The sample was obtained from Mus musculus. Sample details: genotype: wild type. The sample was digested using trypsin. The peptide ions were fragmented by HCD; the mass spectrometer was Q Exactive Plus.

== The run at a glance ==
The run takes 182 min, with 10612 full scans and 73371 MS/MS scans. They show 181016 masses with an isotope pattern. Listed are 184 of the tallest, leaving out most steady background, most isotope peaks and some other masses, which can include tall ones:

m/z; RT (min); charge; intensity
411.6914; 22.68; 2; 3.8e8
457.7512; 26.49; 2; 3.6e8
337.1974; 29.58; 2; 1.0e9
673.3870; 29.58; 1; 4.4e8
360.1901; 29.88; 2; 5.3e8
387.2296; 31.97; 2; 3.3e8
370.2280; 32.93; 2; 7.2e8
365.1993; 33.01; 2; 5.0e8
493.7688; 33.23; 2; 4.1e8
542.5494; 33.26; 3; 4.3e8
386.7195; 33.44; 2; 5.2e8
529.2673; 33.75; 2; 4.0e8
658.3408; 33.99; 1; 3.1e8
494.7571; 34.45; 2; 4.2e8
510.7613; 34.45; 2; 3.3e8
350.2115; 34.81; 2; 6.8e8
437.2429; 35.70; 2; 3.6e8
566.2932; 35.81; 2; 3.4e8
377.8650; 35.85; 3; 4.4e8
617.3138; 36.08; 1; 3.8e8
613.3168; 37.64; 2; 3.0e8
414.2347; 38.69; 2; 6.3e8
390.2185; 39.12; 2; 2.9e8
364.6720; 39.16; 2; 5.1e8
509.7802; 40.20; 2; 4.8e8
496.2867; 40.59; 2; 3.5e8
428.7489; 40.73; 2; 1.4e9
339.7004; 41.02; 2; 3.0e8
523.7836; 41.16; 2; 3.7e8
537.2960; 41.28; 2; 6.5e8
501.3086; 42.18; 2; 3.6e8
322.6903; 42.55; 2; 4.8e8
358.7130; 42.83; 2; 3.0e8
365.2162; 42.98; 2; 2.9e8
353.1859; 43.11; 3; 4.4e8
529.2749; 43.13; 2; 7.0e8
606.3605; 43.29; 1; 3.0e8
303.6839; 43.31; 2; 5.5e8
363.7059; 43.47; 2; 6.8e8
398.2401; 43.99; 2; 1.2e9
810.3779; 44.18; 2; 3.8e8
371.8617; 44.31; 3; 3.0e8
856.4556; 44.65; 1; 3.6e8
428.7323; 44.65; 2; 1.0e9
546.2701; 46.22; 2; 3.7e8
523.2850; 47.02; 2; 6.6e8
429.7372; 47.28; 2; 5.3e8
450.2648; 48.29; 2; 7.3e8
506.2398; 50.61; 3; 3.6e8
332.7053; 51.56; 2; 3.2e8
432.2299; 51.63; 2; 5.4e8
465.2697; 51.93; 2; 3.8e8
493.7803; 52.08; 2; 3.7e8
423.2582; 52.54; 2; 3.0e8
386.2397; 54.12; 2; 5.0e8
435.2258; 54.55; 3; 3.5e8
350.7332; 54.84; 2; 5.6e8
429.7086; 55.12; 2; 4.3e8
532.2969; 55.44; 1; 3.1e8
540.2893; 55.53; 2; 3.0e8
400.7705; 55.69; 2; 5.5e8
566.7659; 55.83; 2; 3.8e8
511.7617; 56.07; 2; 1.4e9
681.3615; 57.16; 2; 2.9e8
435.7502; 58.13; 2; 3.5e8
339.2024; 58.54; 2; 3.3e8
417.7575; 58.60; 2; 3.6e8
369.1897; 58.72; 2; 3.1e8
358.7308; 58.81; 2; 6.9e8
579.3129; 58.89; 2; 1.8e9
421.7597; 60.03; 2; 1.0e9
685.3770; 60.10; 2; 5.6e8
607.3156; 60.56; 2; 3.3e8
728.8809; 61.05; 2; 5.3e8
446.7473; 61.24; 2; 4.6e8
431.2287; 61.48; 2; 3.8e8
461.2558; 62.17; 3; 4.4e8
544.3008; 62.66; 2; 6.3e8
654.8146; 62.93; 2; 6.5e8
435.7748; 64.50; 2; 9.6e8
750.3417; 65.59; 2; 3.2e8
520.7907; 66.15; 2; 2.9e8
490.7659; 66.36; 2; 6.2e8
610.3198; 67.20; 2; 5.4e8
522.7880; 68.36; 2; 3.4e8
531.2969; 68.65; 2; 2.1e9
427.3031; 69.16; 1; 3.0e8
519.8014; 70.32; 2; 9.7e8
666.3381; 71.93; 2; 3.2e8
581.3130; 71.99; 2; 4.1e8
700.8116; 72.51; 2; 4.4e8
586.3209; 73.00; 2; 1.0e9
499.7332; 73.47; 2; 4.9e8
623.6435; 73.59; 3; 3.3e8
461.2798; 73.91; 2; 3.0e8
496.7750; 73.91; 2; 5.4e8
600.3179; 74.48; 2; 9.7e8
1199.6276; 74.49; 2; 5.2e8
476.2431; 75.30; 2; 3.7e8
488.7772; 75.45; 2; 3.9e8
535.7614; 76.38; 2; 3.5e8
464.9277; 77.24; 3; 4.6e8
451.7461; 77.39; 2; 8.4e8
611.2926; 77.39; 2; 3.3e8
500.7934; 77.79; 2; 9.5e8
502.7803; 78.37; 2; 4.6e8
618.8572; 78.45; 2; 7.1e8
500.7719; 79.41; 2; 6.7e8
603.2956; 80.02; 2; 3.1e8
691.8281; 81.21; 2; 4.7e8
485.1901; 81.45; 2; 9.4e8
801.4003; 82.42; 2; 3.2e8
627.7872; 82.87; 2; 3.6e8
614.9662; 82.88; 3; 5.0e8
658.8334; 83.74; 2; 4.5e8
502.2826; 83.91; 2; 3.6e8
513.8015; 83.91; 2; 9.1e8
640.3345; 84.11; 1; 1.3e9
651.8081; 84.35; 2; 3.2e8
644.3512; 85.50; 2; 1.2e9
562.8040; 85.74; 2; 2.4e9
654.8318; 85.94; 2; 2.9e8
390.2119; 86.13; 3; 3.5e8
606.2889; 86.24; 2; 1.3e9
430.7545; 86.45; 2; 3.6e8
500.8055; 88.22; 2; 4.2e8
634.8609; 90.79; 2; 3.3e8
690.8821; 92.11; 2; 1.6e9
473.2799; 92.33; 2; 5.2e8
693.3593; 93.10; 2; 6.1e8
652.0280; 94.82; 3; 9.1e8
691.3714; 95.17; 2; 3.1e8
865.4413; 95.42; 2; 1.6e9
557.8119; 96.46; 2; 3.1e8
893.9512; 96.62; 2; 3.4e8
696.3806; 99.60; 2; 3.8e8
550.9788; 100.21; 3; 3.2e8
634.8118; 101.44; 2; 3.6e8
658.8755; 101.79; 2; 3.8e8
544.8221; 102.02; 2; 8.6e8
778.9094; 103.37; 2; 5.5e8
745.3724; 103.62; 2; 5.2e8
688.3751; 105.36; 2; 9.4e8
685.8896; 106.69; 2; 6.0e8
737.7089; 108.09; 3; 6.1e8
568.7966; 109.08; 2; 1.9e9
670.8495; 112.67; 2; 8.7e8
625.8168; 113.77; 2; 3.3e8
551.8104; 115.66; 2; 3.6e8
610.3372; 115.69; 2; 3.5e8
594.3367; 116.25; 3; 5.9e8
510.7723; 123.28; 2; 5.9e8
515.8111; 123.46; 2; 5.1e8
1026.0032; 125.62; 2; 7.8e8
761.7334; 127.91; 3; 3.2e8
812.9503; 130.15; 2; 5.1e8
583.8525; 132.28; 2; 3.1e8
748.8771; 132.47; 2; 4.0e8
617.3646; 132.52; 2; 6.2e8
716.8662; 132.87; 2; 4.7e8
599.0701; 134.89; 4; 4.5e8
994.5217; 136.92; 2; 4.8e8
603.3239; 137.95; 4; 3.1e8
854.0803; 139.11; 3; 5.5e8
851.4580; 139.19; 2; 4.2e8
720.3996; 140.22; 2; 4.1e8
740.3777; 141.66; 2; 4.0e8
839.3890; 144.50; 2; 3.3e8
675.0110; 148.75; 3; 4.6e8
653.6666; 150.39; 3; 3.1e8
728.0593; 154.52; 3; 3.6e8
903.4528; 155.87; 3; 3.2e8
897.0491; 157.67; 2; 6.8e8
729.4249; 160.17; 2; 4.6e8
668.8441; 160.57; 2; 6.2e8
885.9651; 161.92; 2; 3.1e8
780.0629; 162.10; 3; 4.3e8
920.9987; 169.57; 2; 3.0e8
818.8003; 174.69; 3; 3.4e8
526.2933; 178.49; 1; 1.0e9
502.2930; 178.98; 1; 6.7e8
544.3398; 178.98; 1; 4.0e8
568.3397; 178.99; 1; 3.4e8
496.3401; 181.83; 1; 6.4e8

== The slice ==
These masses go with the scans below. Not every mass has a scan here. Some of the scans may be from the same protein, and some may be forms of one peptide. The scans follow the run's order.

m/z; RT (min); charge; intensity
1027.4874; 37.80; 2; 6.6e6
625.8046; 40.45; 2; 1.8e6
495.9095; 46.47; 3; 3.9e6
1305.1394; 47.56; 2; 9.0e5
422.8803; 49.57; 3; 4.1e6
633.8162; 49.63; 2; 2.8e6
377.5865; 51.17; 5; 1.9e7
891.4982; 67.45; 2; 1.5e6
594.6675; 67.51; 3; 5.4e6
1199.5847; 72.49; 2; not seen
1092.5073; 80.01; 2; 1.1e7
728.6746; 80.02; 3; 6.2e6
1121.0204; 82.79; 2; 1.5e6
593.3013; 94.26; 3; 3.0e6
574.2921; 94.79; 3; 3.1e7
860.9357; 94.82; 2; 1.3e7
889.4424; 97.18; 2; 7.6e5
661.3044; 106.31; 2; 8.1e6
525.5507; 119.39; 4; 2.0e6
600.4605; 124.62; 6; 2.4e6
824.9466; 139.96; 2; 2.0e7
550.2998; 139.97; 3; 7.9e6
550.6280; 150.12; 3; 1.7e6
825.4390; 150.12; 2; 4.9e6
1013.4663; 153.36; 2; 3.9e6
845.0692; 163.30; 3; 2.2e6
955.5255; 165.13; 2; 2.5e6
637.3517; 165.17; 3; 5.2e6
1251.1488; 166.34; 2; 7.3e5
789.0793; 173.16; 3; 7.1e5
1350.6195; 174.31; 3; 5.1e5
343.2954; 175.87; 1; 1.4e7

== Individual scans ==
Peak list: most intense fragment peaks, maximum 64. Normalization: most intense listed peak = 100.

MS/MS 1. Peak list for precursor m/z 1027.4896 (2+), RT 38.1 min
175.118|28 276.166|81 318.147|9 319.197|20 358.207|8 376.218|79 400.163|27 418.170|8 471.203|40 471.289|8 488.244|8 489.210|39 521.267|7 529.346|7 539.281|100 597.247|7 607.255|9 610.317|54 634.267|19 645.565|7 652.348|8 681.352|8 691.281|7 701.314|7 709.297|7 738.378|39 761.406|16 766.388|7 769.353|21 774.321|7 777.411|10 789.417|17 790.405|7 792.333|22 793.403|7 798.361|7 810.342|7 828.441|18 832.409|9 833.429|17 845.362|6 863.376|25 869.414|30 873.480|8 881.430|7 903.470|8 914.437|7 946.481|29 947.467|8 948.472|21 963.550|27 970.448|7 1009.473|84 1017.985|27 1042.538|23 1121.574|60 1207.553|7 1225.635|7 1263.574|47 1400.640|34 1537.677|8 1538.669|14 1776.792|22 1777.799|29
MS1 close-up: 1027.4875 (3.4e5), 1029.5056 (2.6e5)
Putative peptide: LSQSVHHGASSEGSLSPDTR selected as M+2, probability 0.75; or LSQ(+0.98)SVHHGASSEGSLSPDTR selected as M+1, probability 0.05
Deamidation and a 13C precursor both add about 1 Da.
Source protein: Actin-binding protein WASF3 (Wasf3, Q8VHI6)
Fragment annotation (best match): 175.118 (y1) | 276.166 (y2) | 488.244 (y4) | 652.348 (b6) | 769.353 (y15^2+) | 832.409 (y8) | 1017.985 (p-NH3^2+) | 1263.574 (y13) | 1400.640 (y14) | 1537.677 (y15) | 1538.669 (y15 isotope) | 1776.792 (b18) | 1777.799 (b18 isotope)

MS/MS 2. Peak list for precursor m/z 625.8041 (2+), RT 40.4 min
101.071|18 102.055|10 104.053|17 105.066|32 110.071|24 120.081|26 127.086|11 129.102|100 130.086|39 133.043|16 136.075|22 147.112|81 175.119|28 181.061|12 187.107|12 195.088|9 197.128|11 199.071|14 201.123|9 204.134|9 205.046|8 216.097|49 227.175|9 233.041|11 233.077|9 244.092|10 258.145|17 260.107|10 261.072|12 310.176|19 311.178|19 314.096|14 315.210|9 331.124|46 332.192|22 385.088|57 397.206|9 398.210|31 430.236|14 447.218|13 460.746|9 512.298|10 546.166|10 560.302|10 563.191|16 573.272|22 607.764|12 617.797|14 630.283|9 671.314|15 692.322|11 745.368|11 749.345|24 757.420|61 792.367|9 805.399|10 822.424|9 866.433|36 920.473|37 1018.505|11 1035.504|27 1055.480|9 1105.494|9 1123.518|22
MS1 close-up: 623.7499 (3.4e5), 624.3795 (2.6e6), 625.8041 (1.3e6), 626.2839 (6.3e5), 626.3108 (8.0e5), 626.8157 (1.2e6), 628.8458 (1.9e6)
Putative peptide: SQDYPDRLEK, probability 0.90
Source protein: Regulating synaptic membrane exocytosis protein 1 (Rims1, Q99NE5)
Fragment annotation: 101.071 (immonium Q) | 102.055 (immonium E) | 129.102 (y1-H2O) | 130.086 (y1-NH3) | 136.075 (immonium Y) | 147.112 (y1) | 199.071 (b2-NH3) | 216.097 (b2) | 258.145 (y2-H2O) | 314.096 (b3-NH3) | 331.124 (b3) | 460.746 (y7^2+) | 573.272 (y9-H2O^2+) | 757.420 (y6) | 920.473 (y7) | 1035.504 (y8)

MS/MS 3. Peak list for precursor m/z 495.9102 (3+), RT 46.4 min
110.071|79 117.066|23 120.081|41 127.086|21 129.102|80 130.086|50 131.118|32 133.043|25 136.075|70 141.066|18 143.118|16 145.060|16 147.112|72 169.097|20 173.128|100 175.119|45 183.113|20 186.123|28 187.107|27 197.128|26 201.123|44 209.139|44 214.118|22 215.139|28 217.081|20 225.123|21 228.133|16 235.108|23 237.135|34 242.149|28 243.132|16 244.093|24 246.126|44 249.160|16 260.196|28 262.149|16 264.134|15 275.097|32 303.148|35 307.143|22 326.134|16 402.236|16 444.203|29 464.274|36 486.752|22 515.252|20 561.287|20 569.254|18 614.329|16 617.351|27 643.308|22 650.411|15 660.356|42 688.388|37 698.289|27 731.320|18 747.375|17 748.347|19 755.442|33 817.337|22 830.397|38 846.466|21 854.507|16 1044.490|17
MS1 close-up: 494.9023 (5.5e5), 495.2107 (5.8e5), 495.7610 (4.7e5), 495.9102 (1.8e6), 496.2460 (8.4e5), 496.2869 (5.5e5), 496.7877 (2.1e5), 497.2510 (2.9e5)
Putative peptide: VNEVDVSEVSH(+57.02)SK, probability 0.70
Source protein: Disks large homolog 2 (Dlg2, Q91XM9), if the peptide is right
Fragment annotation: 110.071 (immonium H) | 129.102 (y1-H2O) | 130.086 (y1-NH3) | 147.112 (y1) | 186.123 (a2) | 214.118 (b2) | 326.134 (b3-NH3) | 515.252 (y4) | 614.329 (y5) | 830.397 (y7) | 1044.490 (y9)

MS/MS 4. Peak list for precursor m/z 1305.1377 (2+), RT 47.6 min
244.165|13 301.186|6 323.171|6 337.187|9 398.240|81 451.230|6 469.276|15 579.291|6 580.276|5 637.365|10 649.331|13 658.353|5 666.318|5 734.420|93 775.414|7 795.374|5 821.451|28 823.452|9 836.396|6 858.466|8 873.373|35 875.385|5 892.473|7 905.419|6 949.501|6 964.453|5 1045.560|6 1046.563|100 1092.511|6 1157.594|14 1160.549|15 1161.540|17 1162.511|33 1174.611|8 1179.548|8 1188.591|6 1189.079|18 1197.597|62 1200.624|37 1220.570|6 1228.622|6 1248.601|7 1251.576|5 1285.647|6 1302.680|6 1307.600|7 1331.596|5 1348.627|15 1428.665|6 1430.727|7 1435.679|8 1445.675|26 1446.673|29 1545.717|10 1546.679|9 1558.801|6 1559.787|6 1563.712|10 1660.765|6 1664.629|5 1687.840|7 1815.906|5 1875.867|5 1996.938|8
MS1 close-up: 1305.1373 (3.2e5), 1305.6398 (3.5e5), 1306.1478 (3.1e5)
Putative peptide: GGTPPQQQQQQ(+0.98)QQQPGASPPAAPGPK, probability 0.55; or GGTPPQQQQQ(+0.98)QQQQPGASPPAAPGPK, probability 0.35
Localization is not certain.
Source protein: Glutaminase kidney isoform, mitochondrial (Gls, D3Z7P3)
Fragment annotation (best match): 244.165 (y2) | 301.186 (y3) | 323.171 (internal-PPQ) | 337.187 (internal-PPAA) | 398.240 (y4) | 451.230 (internal-PPQQ) | 469.276 (y5) | 579.291 (y13-NH3^2+) | 637.365 (y7) | 666.318 (b7) | 734.420 (y8) | 821.451 (y9) | 892.473 (y10) | 905.419 (b9-NH3) | 949.501 (y11) | 1046.563 (y12) | 1157.594 (y13-NH3) | 1161.540 (b11-H2O) | 1162.511 (b11-NH3) | 1174.611 (y13) | 1179.548 (b11) | 1188.591 (y23-H2O^2+) | 1189.079 (y23-NH3^2+) | 1197.597 (y23^2+) | 1285.647 (y14-NH3) | 1302.680 (y14) | 1307.600 (b12) | 1430.727 (y15) | 1435.679 (b13) | 1545.717 (b14-H2O) | 1546.679 (b14-NH3) | 1559.787 (y16) | 1563.712 (b14) | 1660.765 (b15) | 1687.840 (y17) | 1815.906 (y18) | 1875.867 (b18)

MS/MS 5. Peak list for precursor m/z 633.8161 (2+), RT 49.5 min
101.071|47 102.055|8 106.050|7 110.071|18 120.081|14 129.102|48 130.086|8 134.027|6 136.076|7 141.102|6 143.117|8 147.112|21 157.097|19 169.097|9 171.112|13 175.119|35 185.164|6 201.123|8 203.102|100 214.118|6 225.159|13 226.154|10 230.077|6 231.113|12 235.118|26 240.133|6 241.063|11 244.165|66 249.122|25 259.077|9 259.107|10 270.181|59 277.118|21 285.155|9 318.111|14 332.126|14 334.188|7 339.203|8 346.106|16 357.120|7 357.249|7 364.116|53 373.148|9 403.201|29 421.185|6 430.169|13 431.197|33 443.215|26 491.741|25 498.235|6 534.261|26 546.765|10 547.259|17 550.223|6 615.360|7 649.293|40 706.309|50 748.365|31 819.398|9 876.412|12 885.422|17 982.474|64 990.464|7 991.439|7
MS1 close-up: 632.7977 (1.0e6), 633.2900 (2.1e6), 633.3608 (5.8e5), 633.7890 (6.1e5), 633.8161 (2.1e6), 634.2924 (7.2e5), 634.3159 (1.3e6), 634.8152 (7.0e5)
Putative peptide: GVQPHVVEMDR, probability 0.99
Source protein: LIM zinc-binding domain-containing Nebulette (Nebl, Q9DC07)
Fragment annotation: 101.071 (immonium Q) | 102.055 (immonium E) | 110.071 (immonium H) | 129.102 (a2) | 157.097 (b2) | 175.119 (y1) | 285.155 (b3) | 334.188 (internal-PHV) | 421.185 (y3) | 443.215 (y7^2+) | 491.741 (y8^2+) | 546.765 (b10^2+) | 547.259 (y9-NH3^2+) | 550.223 (y4) | 649.293 (y5) | 748.365 (y6) | 885.422 (y7) | 982.474 (y8)

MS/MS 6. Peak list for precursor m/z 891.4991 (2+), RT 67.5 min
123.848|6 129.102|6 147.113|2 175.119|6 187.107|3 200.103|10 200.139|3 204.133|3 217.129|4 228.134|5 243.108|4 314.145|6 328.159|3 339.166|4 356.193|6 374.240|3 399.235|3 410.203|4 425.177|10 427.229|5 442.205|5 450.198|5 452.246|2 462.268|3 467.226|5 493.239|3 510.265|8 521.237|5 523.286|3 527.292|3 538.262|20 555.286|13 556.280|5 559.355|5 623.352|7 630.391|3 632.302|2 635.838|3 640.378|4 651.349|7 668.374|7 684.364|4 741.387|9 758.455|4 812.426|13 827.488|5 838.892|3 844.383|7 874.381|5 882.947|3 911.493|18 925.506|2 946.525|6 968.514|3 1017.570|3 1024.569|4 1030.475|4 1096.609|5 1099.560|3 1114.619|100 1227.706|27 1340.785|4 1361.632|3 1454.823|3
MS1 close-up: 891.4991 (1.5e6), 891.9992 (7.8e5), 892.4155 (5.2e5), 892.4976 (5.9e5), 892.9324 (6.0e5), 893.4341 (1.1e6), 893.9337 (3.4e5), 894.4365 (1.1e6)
Putative peptide: GAAQNIIPASTGAAK(+57.02)AVGK, probability 0.90
Source protein: Glyceraldehyde-3-phosphate dehydrogenase (Gapdh, P16858)
Fragment annotation: 129.102 (y1-H2O) | 147.113 (y1) | 187.107 (y2-NH3) | 200.103 (b3) | 200.139 (internal-NI-CO) | 204.133 (y2) | 228.134 (internal-NI) | 243.108 (internal-QN) | 314.145 (internal-AQN) | 328.159 (b4) | 356.193 (internal-QNI) | 374.240 (y4) | 399.235 (internal-AAK(+57.02)A) | 425.177 (b5-NH3) | 427.229 (internal-AQNI) | 442.205 (b5) | 527.292 (a6) | 538.262 (b6-NH3) | 555.286 (b6) | 559.355 (y5) | 630.391 (y6) | 640.378 (a7) | 651.349 (b7-NH3) | 668.374 (b7) | 758.455 (y8) | 946.525 (y10) | 1017.570 (y11) | 1096.609 (y12-H2O) | 1114.619 (y12) | 1227.706 (y13) | 1340.785 (y14) | 1454.823 (y15)

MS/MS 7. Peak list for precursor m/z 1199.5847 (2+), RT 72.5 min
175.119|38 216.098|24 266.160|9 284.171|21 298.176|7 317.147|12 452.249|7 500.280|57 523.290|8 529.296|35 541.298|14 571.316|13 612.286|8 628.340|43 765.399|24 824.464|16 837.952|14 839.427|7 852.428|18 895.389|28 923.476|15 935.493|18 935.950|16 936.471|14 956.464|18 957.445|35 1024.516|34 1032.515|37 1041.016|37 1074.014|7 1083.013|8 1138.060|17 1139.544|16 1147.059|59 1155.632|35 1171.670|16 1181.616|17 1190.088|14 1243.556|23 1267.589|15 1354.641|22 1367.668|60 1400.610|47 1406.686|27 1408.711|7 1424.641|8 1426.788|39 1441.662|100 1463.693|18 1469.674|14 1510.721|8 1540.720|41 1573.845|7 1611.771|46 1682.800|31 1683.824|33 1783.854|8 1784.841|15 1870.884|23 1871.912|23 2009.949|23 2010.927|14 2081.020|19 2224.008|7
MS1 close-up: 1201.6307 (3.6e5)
Putative peptide: SQTPLSTAAVSSQDTASHGAPLDR selected as M+1, probability 0.99
Source protein: Regulating synaptic membrane exocytosis protein 1 (Rims1, Q99NE5)
Fragment annotation: 175.119 (y1) | 216.098 (b2) | 298.176 (internal-PLS) | 317.147 (b3) | 500.280 (y4) | 541.298 (internal-PLSTAA) | 571.316 (y5) | 628.340 (y6) | 765.399 (y7) | 839.427 (b9-H2O) | 852.428 (y8) | 923.476 (y9) | 935.950 (y19^2+) | 1024.516 (y10) | 1032.515 (y21-NH3^2+) | 1041.016 (y21^2+) | 1083.013 (y22-NH3^2+) | 1139.544 (y11) | 1147.059 (y23-NH3^2+) | 1190.088 (p-H2O^2+) | 1267.589 (y12) | 1354.641 (y13) | 1424.641 (y14-NH3) | 1441.662 (y14) | 1540.720 (y15) | 1611.771 (y16) | 1682.800 (y17) | 1783.854 (y18) | 1870.884 (y19) | 2081.020 (y21)

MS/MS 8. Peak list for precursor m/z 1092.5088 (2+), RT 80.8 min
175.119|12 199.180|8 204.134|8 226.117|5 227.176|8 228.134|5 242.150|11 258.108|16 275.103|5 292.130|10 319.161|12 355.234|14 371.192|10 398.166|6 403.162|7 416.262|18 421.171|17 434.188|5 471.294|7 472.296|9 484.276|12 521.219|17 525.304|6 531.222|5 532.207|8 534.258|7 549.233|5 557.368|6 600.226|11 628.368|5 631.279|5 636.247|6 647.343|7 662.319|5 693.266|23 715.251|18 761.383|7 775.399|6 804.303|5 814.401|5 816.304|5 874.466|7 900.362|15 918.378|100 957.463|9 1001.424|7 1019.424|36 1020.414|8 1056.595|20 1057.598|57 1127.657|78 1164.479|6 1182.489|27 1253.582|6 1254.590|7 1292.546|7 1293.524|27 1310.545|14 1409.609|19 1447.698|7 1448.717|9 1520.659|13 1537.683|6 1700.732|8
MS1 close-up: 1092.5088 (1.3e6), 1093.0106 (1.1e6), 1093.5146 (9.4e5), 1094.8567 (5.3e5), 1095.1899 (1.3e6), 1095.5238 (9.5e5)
Putative peptide: ILQEYQVQYTPQGDSDDGK, probability 0.99
Source protein: Glutaminase kidney isoform, mitochondrial (Gls, D3Z7P3)
Fragment annotation: 199.180 (a2) | 204.134 (y2) | 226.117 (internal-PQ) | 227.176 (b2) | 228.134 (internal-QV) | 242.150 (internal-LQ) | 258.108 (internal-QE) | 292.130 (internal-YQ) | 319.161 (y3) | 355.234 (b3) | 371.192 (internal-LQE) | 398.166 (internal-PQGD) | 403.162 (internal-QEY-H2O) | 421.171 (internal-QEY) | 434.188 (y4) | 484.276 (b4) | 521.219 (y5) | 534.258 (internal-LQEY) | 549.233 (internal-QEYQ) | 600.226 (internal-PQGDSD) | 636.247 (y6) | 647.343 (b5) | 693.266 (y7) | 775.399 (b6) | 804.303 (y8-NH3) | 874.466 (b7) | 900.362 (y9-H2O) | 918.378 (y9) | 1001.424 (y10-H2O) | 1019.424 (y10) | 1164.479 (y11-H2O) | 1182.489 (y11) | 1292.546 (y12-H2O) | 1293.524 (y12-NH3) | 1310.545 (y12) | 1409.609 (y13) | 1520.659 (y14-NH3) | 1537.683 (y14) | 1700.732 (y15)

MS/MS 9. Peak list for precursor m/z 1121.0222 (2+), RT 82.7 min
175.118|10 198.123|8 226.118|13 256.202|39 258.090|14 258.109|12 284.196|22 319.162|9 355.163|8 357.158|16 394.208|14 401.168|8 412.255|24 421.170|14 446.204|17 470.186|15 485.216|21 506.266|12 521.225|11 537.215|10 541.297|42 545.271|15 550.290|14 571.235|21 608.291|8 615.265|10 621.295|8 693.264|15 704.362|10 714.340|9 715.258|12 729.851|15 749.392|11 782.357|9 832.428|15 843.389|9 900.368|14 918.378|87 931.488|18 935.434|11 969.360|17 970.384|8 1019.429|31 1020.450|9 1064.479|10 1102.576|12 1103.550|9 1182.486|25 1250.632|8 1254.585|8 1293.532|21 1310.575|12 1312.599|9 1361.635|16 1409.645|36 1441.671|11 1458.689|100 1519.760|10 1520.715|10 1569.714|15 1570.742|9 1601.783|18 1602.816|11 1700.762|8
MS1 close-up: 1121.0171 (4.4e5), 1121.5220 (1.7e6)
Compared with scan 8, this peptide measures about 57.03 Da heavier. Recurring here: that scan's y3, y5, y7, y9, y10, y11 and y15. Shifted by that mass: that scan's b2 to 284.196, b3 to 412.255, b4 to 541.297, b5 to 704.362, b6 to 832.428.
Putative peptide: (+57.02)-ILQEYQVQYTPQGDSDDGK, probability 0.75
Source protein: Glutaminase kidney isoform, mitochondrial (Gls, D3Z7P3), if the peptide is right
Fragment annotation: 198.123 (internal-PQ-CO) | 226.118 (internal-PQ) | 256.202 (a2) | 258.109 (internal-QE) | 284.196 (b2) | 319.162 (y3) | 412.255 (b3) | 421.170 (internal-QEY) | 521.225 (y5) | 541.297 (b4) | 693.264 (y7) | 704.362 (b5) | 832.428 (b6) | 900.368 (y9-H2O) | 918.378 (y9) | 931.488 (b7) | 1019.429 (y10) | 1182.486 (y11) | 1293.532 (y12-NH3) | 1310.575 (y12) | 1409.645 (y13) | 1700.762 (y15)

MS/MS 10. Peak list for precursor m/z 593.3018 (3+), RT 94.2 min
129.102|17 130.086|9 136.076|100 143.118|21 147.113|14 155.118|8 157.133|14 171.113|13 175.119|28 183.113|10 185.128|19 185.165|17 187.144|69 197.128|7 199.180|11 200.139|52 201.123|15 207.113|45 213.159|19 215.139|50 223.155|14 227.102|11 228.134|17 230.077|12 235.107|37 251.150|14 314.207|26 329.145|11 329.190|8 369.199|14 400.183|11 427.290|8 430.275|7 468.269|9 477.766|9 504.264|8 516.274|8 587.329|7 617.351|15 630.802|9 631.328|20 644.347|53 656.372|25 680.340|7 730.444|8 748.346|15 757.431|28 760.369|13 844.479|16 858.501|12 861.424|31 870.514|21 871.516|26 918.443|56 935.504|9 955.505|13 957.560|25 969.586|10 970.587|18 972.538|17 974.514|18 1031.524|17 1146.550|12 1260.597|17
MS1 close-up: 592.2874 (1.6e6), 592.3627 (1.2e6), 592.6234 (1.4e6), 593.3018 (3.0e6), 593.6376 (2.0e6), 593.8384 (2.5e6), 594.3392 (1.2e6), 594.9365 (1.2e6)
Putative peptide: YAIAVNDLGTEYVH(+57.02)R, probability 0.90
Source protein: Glutaminase kidney isoform, mitochondrial (Gls, D3Z7P3)
Fragment annotation: 136.076 (immonium Y) | 175.119 (y1) | 207.113 (a2) | 235.107 (b2) | 329.145 (internal-VND) | 369.199 (y2) | 400.183 (internal-AVND) | 468.269 (y3) | 516.274 (y8^2+) | 630.802 (y10^2+) | 631.328 (y4) | 680.340 (y11^2+) | 760.369 (y5) | 861.424 (y6) | 918.443 (y7) | 1031.524 (y8) | 1146.550 (y9) | 1260.597 (y10)

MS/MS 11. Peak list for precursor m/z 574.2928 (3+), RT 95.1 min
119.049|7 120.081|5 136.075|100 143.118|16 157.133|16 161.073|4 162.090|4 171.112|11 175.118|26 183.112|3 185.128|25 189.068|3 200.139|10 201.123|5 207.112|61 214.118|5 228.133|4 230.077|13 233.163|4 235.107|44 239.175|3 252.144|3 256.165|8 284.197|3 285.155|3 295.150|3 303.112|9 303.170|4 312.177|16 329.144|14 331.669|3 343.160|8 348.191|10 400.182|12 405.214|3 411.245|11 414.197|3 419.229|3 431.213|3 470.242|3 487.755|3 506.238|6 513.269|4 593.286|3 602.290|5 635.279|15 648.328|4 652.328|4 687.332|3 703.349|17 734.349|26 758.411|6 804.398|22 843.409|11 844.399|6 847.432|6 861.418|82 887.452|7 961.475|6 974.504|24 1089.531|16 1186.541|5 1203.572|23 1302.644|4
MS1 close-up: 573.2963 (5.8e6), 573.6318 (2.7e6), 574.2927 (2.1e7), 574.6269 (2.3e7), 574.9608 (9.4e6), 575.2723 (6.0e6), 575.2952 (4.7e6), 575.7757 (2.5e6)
Against scan 10, the neutral mass is about 57.03 Da lighter. Recurring here: scan 10's b2 and y1. Moved by the same mass: that scan's y2 to 312.177, y3 to 411.245, y5 to 703.349, y6 to 804.398, y7 to 861.418.
Putative peptide: YAIAVNDLGTEYVHR, probability 0.99
Source protein: Glutaminase kidney isoform, mitochondrial (Gls, D3Z7P3)
Fragment annotation: 136.075 (immonium Y) | 143.118 (internal-AV-CO) | 157.133 (internal-AI-CO) | 171.112 (internal-AV) | 175.118 (y1) | 185.128 (internal-AI) | 207.112 (a2) | 214.118 (internal-VN) | 230.077 (internal-ND) | 235.107 (b2) | 256.165 (internal-AIA) | 284.197 (internal-IAV) | 285.155 (internal-AVN) | 295.150 (y2-NH3) | 312.177 (y2) | 329.144 (internal-VND) | 343.160 (internal-NDL) | 348.191 (b3) | 400.182 (internal-AVND) | 411.245 (y3) | 419.229 (b4) | 431.213 (y7^2+) | 487.755 (y8^2+) | 593.286 (y10-H2O^2+) | 602.290 (y10^2+) | 703.349 (y5) | 804.398 (y6) | 844.399 (y7-NH3) | 861.418 (y7) | 974.504 (y8) | 1089.531 (y9) | 1186.541 (y10-NH3) | 1203.572 (y10) | 1302.644 (y11)

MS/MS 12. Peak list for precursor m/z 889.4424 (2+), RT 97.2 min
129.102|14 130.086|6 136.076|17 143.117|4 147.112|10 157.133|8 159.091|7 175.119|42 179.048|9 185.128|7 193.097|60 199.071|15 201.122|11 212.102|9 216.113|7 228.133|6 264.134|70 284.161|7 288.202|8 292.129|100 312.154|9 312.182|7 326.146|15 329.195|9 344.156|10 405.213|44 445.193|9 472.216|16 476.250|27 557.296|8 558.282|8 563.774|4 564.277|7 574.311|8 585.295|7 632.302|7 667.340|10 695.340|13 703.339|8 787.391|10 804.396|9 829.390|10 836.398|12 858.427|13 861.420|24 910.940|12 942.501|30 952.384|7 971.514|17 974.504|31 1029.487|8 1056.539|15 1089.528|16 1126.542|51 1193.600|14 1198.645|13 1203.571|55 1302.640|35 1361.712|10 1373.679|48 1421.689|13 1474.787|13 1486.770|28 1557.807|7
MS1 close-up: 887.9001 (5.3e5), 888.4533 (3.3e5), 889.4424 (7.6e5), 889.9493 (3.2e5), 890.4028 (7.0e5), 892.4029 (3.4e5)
Against scan 11, this peptide measures about 57.01 Da heavier. Recurring here: that scan's y1, y2, y7, y9, y10 and y11. Shifted by that mass: scan 11's b2 to 292.129, b3 to 405.213, b4 to 476.250.
Putative peptide: (+57.02)-YAIAVNDLGTEYVHR, probability 0.85
Source protein: Glutaminase kidney isoform, mitochondrial (Gls, D3Z7P3)
Fragment annotation: 136.076 (immonium Y) | 157.133 (internal-AI-CO) | 175.119 (y1) | 185.128 (internal-AI) | 193.097 (a1) | 264.134 (a2) | 292.129 (b2) | 312.182 (y2) | 405.213 (b3) | 476.250 (b4) | 574.311 (y4) | 804.396 (b7) | 861.420 (y7) | 974.504 (b9) | 1089.528 (y9) | 1203.571 (y10) | 1302.640 (y11) | 1373.679 (y12) | 1486.770 (y13) | 1557.807 (y14)

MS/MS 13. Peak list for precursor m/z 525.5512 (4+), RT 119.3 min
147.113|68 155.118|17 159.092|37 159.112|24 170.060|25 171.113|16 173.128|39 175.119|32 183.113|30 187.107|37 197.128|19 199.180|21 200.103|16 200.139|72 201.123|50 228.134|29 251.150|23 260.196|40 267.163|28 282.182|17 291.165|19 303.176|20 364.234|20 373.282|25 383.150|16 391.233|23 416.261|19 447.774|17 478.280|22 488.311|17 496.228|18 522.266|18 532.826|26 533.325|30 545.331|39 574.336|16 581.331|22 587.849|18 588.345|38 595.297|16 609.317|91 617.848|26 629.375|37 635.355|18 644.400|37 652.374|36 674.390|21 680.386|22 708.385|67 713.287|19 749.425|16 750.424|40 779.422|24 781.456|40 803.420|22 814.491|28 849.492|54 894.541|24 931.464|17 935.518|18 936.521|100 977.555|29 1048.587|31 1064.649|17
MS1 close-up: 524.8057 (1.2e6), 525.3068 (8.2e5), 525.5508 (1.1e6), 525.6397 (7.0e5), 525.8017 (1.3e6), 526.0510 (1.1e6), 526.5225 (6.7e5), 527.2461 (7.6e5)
Putative peptide: ILHGGMVAQQGLLHVGDIIK, probability 0.99
Source protein: MAGUK p55 subfamily member 2 (Mpp2, Q9WV34)
Fragment annotation: 147.113 (y1) | 199.180 (a2) | 260.196 (y2) | 364.234 (b3) | 373.282 (y3) | 383.150 (internal-HGGM) | 391.233 (y7^2+) | 447.774 (y8^2+) | 478.280 (b5) | 488.311 (y4) | 532.826 (y10^2+) | 533.325 (y10^2+ isotope) | 545.331 (y5) | 587.849 (y11-H2O^2+) | 588.345 (y11-NH3^2+) | 609.317 (b6) | 644.400 (y6) | 652.374 (y12-NH3^2+) | 680.386 (a7) | 708.385 (b7) | 779.422 (b8) | 781.456 (y7) | 894.541 (y8) | 1064.649 (y10)

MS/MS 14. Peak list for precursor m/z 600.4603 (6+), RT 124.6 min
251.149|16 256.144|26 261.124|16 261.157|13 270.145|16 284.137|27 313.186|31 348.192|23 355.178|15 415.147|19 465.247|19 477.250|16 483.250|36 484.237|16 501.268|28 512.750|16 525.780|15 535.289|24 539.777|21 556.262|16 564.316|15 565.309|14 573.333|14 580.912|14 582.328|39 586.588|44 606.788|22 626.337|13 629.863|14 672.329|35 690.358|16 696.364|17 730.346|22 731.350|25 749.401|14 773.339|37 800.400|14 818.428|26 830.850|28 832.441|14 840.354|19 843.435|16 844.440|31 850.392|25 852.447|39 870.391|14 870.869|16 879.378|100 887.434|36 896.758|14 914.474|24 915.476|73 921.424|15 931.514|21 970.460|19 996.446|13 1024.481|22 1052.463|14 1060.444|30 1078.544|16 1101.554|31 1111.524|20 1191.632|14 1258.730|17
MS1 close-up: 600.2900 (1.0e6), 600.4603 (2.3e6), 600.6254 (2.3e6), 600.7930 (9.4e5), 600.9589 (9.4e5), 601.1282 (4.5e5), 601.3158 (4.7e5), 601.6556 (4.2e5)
Putative peptide: SFLLSTPYPHYHLGLLPDSDMTSHSQHSTATR selected as M+1, probability 0.90
Source protein: Disks large homolog 2 (Dlg2, Q91XM9)
Fragment annotation: 348.192 (b3) | 415.147 (internal-PDSD) | 512.750 (y9^2+) | 535.289 (y5) | 556.262 (y10^2+) | 586.588 (y16^3+) | 606.788 (y11^2+) | 773.339 (y14^2+) | 800.400 (y7) | 830.850 (y15^2+) | 870.869 (y16-NH3^2+) | 879.378 (y16^2+) | 887.434 (y8) | 896.758 (y24^3+) | 1024.481 (y9) | 1111.524 (y10)

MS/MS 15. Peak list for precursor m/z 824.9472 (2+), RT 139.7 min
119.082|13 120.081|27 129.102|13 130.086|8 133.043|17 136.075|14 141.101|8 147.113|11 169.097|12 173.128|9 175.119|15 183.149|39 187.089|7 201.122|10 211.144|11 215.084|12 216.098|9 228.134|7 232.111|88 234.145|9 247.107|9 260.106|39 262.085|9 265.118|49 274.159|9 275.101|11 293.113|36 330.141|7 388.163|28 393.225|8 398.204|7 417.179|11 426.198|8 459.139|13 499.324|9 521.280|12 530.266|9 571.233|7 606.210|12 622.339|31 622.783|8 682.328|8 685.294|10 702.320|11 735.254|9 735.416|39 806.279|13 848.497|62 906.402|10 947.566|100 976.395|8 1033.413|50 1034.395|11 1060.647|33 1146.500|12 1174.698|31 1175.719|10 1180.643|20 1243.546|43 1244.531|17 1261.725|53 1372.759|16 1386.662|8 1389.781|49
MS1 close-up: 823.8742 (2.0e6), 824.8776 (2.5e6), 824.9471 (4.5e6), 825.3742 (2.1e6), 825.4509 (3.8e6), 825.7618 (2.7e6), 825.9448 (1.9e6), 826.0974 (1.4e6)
Putative peptide: C(+57.02)VQSNIVLLTQAFR, probability 0.99
Source protein: Glutaminase kidney isoform, mitochondrial (Gls, D3Z7P3)
Fragment annotation: 120.081 (immonium F) | 133.043 (a1) | 175.119 (y1) | 216.098 (internal-QS) | 228.134 (internal-VQ) | 232.111 (a2) | 260.106 (b2) | 330.141 (internal-QSN) | 388.163 (b3) | 393.225 (y3) | 521.280 (y4) | 571.233 (b5-H2O) | 622.339 (y5) | 685.294 (b6-NH3) | 702.320 (b6) | 735.416 (y6) | 848.497 (y7) | 947.566 (y8) | 1060.647 (y9) | 1174.698 (y10) | 1261.725 (y11) | 1372.759 (y12-NH3) | 1389.781 (y12)

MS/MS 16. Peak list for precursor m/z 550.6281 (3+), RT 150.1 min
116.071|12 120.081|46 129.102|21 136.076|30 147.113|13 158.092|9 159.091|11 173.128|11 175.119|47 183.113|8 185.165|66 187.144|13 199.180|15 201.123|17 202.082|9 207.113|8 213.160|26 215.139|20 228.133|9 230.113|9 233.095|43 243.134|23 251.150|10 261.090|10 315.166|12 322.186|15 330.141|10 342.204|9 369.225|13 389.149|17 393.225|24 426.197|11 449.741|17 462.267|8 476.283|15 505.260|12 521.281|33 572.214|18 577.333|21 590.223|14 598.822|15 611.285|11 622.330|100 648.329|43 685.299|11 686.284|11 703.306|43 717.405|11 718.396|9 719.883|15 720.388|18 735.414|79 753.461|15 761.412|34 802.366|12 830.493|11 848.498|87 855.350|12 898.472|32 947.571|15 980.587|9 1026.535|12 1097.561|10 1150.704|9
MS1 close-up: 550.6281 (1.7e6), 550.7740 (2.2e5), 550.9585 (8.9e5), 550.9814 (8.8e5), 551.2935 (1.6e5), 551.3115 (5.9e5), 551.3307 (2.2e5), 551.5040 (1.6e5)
Relative to scan 15, the neutral mass is about 0.98 Da heavier. Shared peaks include scan 15's y1, y3, y4, y5, y6, y7 and y8. Moved by the same mass: scan 15's b3 to 389.149, b6 to 703.306.
Putative peptide: C(+57.02)VQ(+0.98)SNIVLLTQAFR, probability 0.65; or C(+57.02)VQSN(+0.98)IVLLTQAFR, probability 0.05
Localization is not certain.
Source protein: Glutaminase kidney isoform, mitochondrial (Gls, D3Z7P3), if the peptide is right
Fragment annotation (best match): 120.081 (immonium F) | 158.092 (y1-NH3) | 175.119 (y1) | 185.165 (internal-IV-CO) | 187.144 (internal-LT-CO) | 202.082 (internal-SN) | 213.160 (internal-IV) | 215.139 (internal-LT) | 228.133 (internal-NI) | 230.113 (internal-TQ) | 315.166 (internal-SNI) | 322.186 (y2) | 389.149 (b3) | 393.225 (y3) | 521.281 (y4) | 572.214 (b5-H2O) | 590.223 (b5) | 622.330 (y5) | 685.299 (b6-H2O) | 686.284 (b6-NH3) | 703.306 (b6) | 717.405 (y6-H2O) | 735.414 (y6) | 830.493 (y7-H2O) | 848.498 (y7) | 947.571 (y8)

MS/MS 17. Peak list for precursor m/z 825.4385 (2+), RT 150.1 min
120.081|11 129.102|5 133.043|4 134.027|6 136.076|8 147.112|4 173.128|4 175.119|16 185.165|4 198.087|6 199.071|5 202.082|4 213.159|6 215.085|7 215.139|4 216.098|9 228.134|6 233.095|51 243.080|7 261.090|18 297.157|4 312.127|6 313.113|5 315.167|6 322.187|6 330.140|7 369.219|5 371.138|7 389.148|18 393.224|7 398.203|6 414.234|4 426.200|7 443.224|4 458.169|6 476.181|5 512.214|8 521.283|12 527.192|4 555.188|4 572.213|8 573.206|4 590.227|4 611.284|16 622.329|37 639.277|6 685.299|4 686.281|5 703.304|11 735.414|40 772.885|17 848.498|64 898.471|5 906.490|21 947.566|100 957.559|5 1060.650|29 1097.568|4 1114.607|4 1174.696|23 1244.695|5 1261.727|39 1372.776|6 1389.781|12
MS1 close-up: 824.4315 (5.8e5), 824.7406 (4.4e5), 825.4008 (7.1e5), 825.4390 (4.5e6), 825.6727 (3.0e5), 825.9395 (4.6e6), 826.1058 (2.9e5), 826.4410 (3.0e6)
Putative peptide: no reliable match

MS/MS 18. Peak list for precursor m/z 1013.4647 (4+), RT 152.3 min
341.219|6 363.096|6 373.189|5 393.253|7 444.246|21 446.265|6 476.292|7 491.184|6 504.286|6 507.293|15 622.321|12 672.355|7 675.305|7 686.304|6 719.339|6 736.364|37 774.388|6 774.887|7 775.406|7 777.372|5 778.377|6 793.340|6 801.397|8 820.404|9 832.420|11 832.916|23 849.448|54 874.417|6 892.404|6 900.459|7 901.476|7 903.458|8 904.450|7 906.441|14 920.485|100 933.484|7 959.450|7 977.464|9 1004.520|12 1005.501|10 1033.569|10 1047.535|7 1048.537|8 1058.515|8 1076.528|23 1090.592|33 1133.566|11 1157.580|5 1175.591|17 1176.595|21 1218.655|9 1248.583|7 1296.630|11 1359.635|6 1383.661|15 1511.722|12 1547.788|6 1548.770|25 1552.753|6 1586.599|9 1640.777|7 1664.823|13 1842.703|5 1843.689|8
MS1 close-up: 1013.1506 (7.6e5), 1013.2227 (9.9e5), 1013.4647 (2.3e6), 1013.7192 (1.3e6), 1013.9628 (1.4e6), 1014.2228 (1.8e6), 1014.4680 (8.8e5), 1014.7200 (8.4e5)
Putative peptide: GILGYTEDQVVSC(+57.02)DFNSNSHSSTFDAGAGIALNDNFVK selected as M+1, probability 0.30; or GILGYTEDQVVSC(+57.02)DFNSN(+0.98)SHSSTFDAGAGIALNDNFVK, probability 0.25; or GILGYTEDQVVSC(+57.02)DFN(+0.98)SNSHSSTFDAGAGIALNDNFVK, probability 0.25
Source protein: Glyceraldehyde-3-phosphate dehydrogenase (Gapdh, P16858), if the peptide is right
Fragment annotation (best match): 341.219 (b4) | 363.096 (internal-SC(+57.02)D) | 393.253 (y3) | 504.286 (b5) | 507.293 (y4) | 622.321 (y5) | 719.339 (y6-NH3) | 736.364 (y6) | 832.420 (y7-NH3) | 849.448 (y7) | 903.458 (y8-NH3) | 920.485 (y8) | 959.450 (b9-H2O) | 977.464 (b9) | 1033.569 (y9) | 1048.537 (a10) | 1058.515 (b10-H2O) | 1076.528 (b10) | 1090.592 (y10) | 1157.580 (b11-H2O) | 1175.591 (b11) | 1176.595 (b11 isotope) | 1218.655 (y12) | 1248.583 (y24-NH3^2+)

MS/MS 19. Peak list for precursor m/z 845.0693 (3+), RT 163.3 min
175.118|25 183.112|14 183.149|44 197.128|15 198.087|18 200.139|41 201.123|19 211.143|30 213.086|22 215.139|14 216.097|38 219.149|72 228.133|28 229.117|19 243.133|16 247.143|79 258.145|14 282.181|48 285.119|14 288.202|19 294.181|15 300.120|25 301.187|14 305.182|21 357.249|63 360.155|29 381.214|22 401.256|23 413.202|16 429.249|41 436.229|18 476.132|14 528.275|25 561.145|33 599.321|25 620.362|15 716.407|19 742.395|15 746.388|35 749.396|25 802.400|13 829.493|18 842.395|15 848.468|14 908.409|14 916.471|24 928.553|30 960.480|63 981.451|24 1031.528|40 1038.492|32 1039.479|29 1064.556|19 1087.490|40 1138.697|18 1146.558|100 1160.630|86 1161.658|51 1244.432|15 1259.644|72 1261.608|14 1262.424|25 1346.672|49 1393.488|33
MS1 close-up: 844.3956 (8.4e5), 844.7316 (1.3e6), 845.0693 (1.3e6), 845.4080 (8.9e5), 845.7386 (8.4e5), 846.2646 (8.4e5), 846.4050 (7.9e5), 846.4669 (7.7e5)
Putative peptide: FVIPDFMSFTSH(+57.02)IDELYESAK, probability 0.25
Source protein: Glutaminase kidney isoform, mitochondrial (Gls, D3Z7P3), if the peptide is right
Fragment annotation: 200.139 (y2-H2O) | 201.123 (y2-NH3) | 219.149 (a2) | 247.143 (b2) | 305.182 (y3) | 842.395 (y14^2+) | 981.451 (y16^2+) | 1087.490 (y18^2+) | 1261.608 (y10)

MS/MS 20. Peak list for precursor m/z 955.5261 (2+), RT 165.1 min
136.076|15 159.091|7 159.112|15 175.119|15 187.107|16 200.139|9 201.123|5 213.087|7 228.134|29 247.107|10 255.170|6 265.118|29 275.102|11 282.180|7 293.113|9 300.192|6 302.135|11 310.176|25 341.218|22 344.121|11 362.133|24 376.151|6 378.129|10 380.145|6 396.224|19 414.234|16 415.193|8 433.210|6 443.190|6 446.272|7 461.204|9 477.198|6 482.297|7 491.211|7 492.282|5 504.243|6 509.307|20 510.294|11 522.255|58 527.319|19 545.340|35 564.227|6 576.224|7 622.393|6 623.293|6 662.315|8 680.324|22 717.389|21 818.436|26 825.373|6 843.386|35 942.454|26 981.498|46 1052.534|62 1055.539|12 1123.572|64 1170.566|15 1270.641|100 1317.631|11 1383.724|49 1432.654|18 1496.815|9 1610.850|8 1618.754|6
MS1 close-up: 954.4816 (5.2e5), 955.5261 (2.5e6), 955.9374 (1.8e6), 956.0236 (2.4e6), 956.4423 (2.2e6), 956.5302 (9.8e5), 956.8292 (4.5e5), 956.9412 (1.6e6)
Putative peptide: SVINLLFAAYTGDVSALR, probability 0.99
Source protein: Glutaminase kidney isoform, mitochondrial (Gls, D3Z7P3)
Fragment annotation: 136.076 (immonium Y) | 159.112 (a2) | 175.119 (y1) | 187.107 (b2) | 200.139 (internal-IN-CO) | 228.134 (internal-IN) | 247.107 (internal-YT-H2O) | 265.118 (internal-YT) | 282.180 (b3-H2O) | 300.192 (b3) | 302.135 (internal-DVS) | 341.218 (internal-INL) | 396.224 (b4-H2O) | 414.234 (b4) | 446.272 (y4) | 509.307 (b5-H2O) | 510.294 (b5-NH3) | 527.319 (b5) | 545.340 (y5) | 622.393 (b6-H2O) | 717.389 (y7) | 818.436 (y8) | 981.498 (y9) | 1052.534 (y10) | 1123.572 (y11) | 1270.641 (y12) | 1383.724 (y13) | 1496.815 (y14) | 1610.850 (y15)

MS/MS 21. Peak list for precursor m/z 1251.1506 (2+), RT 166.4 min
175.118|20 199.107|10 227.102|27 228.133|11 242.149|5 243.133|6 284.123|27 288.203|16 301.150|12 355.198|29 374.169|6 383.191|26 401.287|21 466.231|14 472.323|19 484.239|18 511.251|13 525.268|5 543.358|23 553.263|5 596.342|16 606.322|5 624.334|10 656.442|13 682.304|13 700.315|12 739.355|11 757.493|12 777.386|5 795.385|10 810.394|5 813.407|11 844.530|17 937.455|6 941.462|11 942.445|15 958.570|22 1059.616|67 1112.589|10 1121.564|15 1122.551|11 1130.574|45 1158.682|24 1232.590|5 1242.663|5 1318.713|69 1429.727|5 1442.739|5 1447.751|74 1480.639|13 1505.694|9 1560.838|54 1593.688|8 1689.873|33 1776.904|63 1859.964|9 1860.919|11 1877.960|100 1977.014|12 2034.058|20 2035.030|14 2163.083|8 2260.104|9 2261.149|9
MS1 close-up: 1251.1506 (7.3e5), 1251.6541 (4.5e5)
Putative peptide: GALPEGVTSELEC(+57.02)VTNSTLAAIIR, probability 0.99
Source protein: Actin-binding protein WASF3 (Wasf3, Q8VHI6)
Fragment annotation: 175.118 (y1) | 199.107 (internal-PE-CO) | 227.102 (internal-PE) | 242.149 (b3) | 243.133 (internal-EL) | 284.123 (internal-PEG) | 288.203 (y2) | 383.191 (internal-PEGV) | 401.287 (y3) | 472.323 (y4) | 484.239 (internal-PEGVT) | 525.268 (b6) | 543.358 (y5) | 596.342 (a7) | 606.322 (b7-H2O) | 624.334 (b7) | 656.442 (y6) | 757.493 (y7) | 844.530 (y8) | 941.462 (b10) | 958.570 (y9) | 1059.616 (y10) | 1121.564 (y21-H2O^2+) | 1130.574 (y21^2+) | 1158.682 (y11) | 1318.713 (y12) | 1429.727 (y13-H2O) | 1447.751 (y13) | 1560.838 (y14) | 1689.873 (y15) | 1776.904 (y16) | 1859.964 (y17-H2O) | 1860.919 (y17-NH3) | 1877.960 (y17) | 1977.014 (y18) | 2034.058 (y19) | 2163.083 (y20) | 2260.104 (y21)

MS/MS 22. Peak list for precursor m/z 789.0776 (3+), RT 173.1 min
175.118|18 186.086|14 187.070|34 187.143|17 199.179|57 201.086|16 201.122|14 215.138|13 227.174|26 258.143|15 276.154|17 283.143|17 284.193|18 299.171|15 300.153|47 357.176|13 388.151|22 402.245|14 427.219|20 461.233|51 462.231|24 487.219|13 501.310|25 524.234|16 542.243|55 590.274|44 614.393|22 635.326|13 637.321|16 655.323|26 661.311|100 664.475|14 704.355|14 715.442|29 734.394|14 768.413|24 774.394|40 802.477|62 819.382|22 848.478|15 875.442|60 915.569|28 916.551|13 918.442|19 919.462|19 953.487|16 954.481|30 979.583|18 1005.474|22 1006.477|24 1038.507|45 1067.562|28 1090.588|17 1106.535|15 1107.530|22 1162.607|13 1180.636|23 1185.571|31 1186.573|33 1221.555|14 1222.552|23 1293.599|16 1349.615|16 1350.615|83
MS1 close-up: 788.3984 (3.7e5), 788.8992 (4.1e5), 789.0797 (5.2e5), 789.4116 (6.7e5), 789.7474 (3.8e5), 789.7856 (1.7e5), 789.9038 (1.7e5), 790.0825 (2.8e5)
Putative peptide: Q(+0.98)GLLPSLEDLLFYTIAEGQEK, probability 0.95
Source protein: Glutaminase kidney isoform, mitochondrial (Gls, D3Z7P3)
Fragment annotation: 187.070 (b2) | 258.143 (y2-H2O) | 276.154 (y2) | 284.193 (internal-GLL) | 300.153 (b3) | 427.219 (internal-PSLE) | 461.233 (y4) | 542.243 (internal-PSLED) | 590.274 (y5) | 655.323 (internal-PSLEDL) | 661.311 (y6) | 774.394 (y7) | 875.442 (y8) | 919.462 (y16-H2O^2+) | 954.481 (b9) | 1038.507 (y9) | 1067.562 (b10) | 1180.636 (b11) | 1185.571 (y10) | 1186.573 (y10 isotope)

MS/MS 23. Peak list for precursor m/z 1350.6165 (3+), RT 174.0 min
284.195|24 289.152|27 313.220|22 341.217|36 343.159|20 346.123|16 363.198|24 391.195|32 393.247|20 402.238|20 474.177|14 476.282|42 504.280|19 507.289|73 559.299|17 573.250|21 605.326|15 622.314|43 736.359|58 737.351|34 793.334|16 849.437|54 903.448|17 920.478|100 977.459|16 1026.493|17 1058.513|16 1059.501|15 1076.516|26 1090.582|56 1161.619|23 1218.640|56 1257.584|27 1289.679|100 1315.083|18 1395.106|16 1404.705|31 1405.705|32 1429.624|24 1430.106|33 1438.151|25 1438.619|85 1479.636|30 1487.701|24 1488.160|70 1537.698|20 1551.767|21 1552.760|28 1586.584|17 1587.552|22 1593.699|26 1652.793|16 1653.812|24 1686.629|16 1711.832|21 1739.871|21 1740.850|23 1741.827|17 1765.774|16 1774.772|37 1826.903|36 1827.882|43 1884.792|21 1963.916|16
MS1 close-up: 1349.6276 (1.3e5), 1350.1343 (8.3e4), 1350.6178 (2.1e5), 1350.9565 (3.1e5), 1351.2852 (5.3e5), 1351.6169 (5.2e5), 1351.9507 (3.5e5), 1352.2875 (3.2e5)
Putative peptide: GILGYTEDQVVSC(+57.02)DFNSNSHSSTFDAGAGIALNDNFVK, probability 0.99
Source protein: Glyceraldehyde-3-phosphate dehydrogenase (Gapdh, P16858)
Fragment annotation: 284.195 (b3) | 313.220 (a4) | 341.217 (b4) | 343.159 (internal-DQV) | 346.123 (internal-TED) | 393.247 (y3) | 474.177 (internal-TEDQ) | 476.282 (a5) | 504.280 (b5) | 507.289 (y4) | 605.326 (b6) | 622.314 (y5) | 736.359 (y6) | 849.437 (y7) | 903.448 (y8-NH3) | 920.478 (y8) | 977.459 (b9) | 1058.513 (b10-H2O) | 1059.501 (b10-NH3) | 1076.516 (b10) | 1090.582 (y10) | 1161.619 (y11) | 1218.640 (y12) | 1289.679 (y13) | 1404.705 (y14) | 1405.705 (y14 isotope) | 1429.624 (y27-NH3^2+) | 1537.698 (b14) | 1551.767 (y15) | 1552.760 (y15 isotope) | 1652.793 (y16) | 1739.871 (y17) | 1826.903 (y18) | 1963.916 (y19)

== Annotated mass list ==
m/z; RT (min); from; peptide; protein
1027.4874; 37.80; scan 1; LSQSVHHGASSEGSLSPDTR selected as M+2 (uncertain); Wasf3
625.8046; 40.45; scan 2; SQDYPDRLEK; Rims1
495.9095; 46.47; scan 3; VNEVDVSEVSH(+57.02)SK (uncertain); Dlg2, if the peptide is right
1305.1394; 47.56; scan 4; GGTPPQQQQQQ(+0.98)QQQPGASPPAAPGPK (site uncertain); Gls
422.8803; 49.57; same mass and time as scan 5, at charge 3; GVQPHVVEMDR; Nebl
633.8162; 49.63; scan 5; GVQPHVVEMDR; Nebl
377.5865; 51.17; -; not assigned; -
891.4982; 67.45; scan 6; GAAQNIIPASTGAAK(+57.02)AVGK; Gapdh
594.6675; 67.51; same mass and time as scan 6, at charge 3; GAAQNIIPASTGAAK(+57.02)AVGK; Gapdh
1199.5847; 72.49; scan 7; SQTPLSTAAVSSQDTASHGAPLDR selected as M+1; Rims1
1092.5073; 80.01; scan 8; ILQEYQVQYTPQGDSDDGK; Gls
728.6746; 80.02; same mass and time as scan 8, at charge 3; ILQEYQVQYTPQGDSDDGK; Gls
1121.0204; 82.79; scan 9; (+57.02)-ILQEYQVQYTPQGDSDDGK (uncertain); Gls, if the peptide is right
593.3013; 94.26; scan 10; YAIAVNDLGTEYVH(+57.02)R; Gls
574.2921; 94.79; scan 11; YAIAVNDLGTEYVHR; Gls
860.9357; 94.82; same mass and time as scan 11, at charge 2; YAIAVNDLGTEYVHR; Gls
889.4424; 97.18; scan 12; (+57.02)-YAIAVNDLGTEYVHR; Gls
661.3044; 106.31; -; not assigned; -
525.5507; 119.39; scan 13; ILHGGMVAQQGLLHVGDIIK; Mpp2
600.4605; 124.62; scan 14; SFLLSTPYPHYHLGLLPDSDMTSHSQHSTATR selected as M+1; Dlg2
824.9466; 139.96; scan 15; C(+57.02)VQSNIVLLTQAFR; Gls
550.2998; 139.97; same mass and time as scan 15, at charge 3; C(+57.02)VQSNIVLLTQAFR; Gls
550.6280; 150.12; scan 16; C(+57.02)VQ(+0.98)SNIVLLTQAFR (uncertain); Gls, if the peptide is right
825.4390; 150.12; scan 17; not assigned; -
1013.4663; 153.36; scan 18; GILGYTEDQVVSC(+57.02)DFNSNSHSSTFDAGAGIALNDNFVK selected as M+1 (only a guess); Gapdh, if the peptide is right
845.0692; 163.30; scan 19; FVIPDFMSFTSH(+57.02)IDELYESAK (only a guess); Gls, if the peptide is right
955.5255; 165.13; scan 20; SVINLLFAAYTGDVSALR; Gls
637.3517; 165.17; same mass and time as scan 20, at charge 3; SVINLLFAAYTGDVSALR; Gls
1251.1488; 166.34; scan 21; GALPEGVTSELEC(+57.02)VTNSTLAAIIR; Wasf3
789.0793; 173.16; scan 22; Q(+0.98)GLLPSLEDLLFYTIAEGQEK; Gls
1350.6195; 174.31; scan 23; GILGYTEDQVVSC(+57.02)DFNSNSHSSTFDAGAGIALNDNFVK; Gapdh
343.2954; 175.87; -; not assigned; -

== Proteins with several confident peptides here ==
- Scans 1 and 21: 2 peptides of Actin-binding protein WASF3 (Wasf3, Q8VHI6). These scans cover residues 16-39 and 220-239 of its 501 residues.
- Scans 2 and 7: 2 peptides of Regulating synaptic membrane exocytosis protein 1 (Rims1, Q99NE5). These scans cover residues 241-264 and 346-355 of its 1463 residues.
- Scans 4, 8, 10, 11, 12, 15, 20 and 22: 6 peptides of Glutaminase kidney isoform, mitochondrial (Gls, D3Z7P3). These scans cover residues 86-111, 138-158, 208-221, 298-312, 558-575 and 643-661 of its 674 residues. Scans 9, 16 and 19 may belong here too.
- Scans 6 and 23: 2 peptides of Glyceraldehyde-3-phosphate dehydrogenase (Gapdh, P16858). These scans cover residues 199-217 and 270-307 of its 333 residues. Scan 18 may belong here too.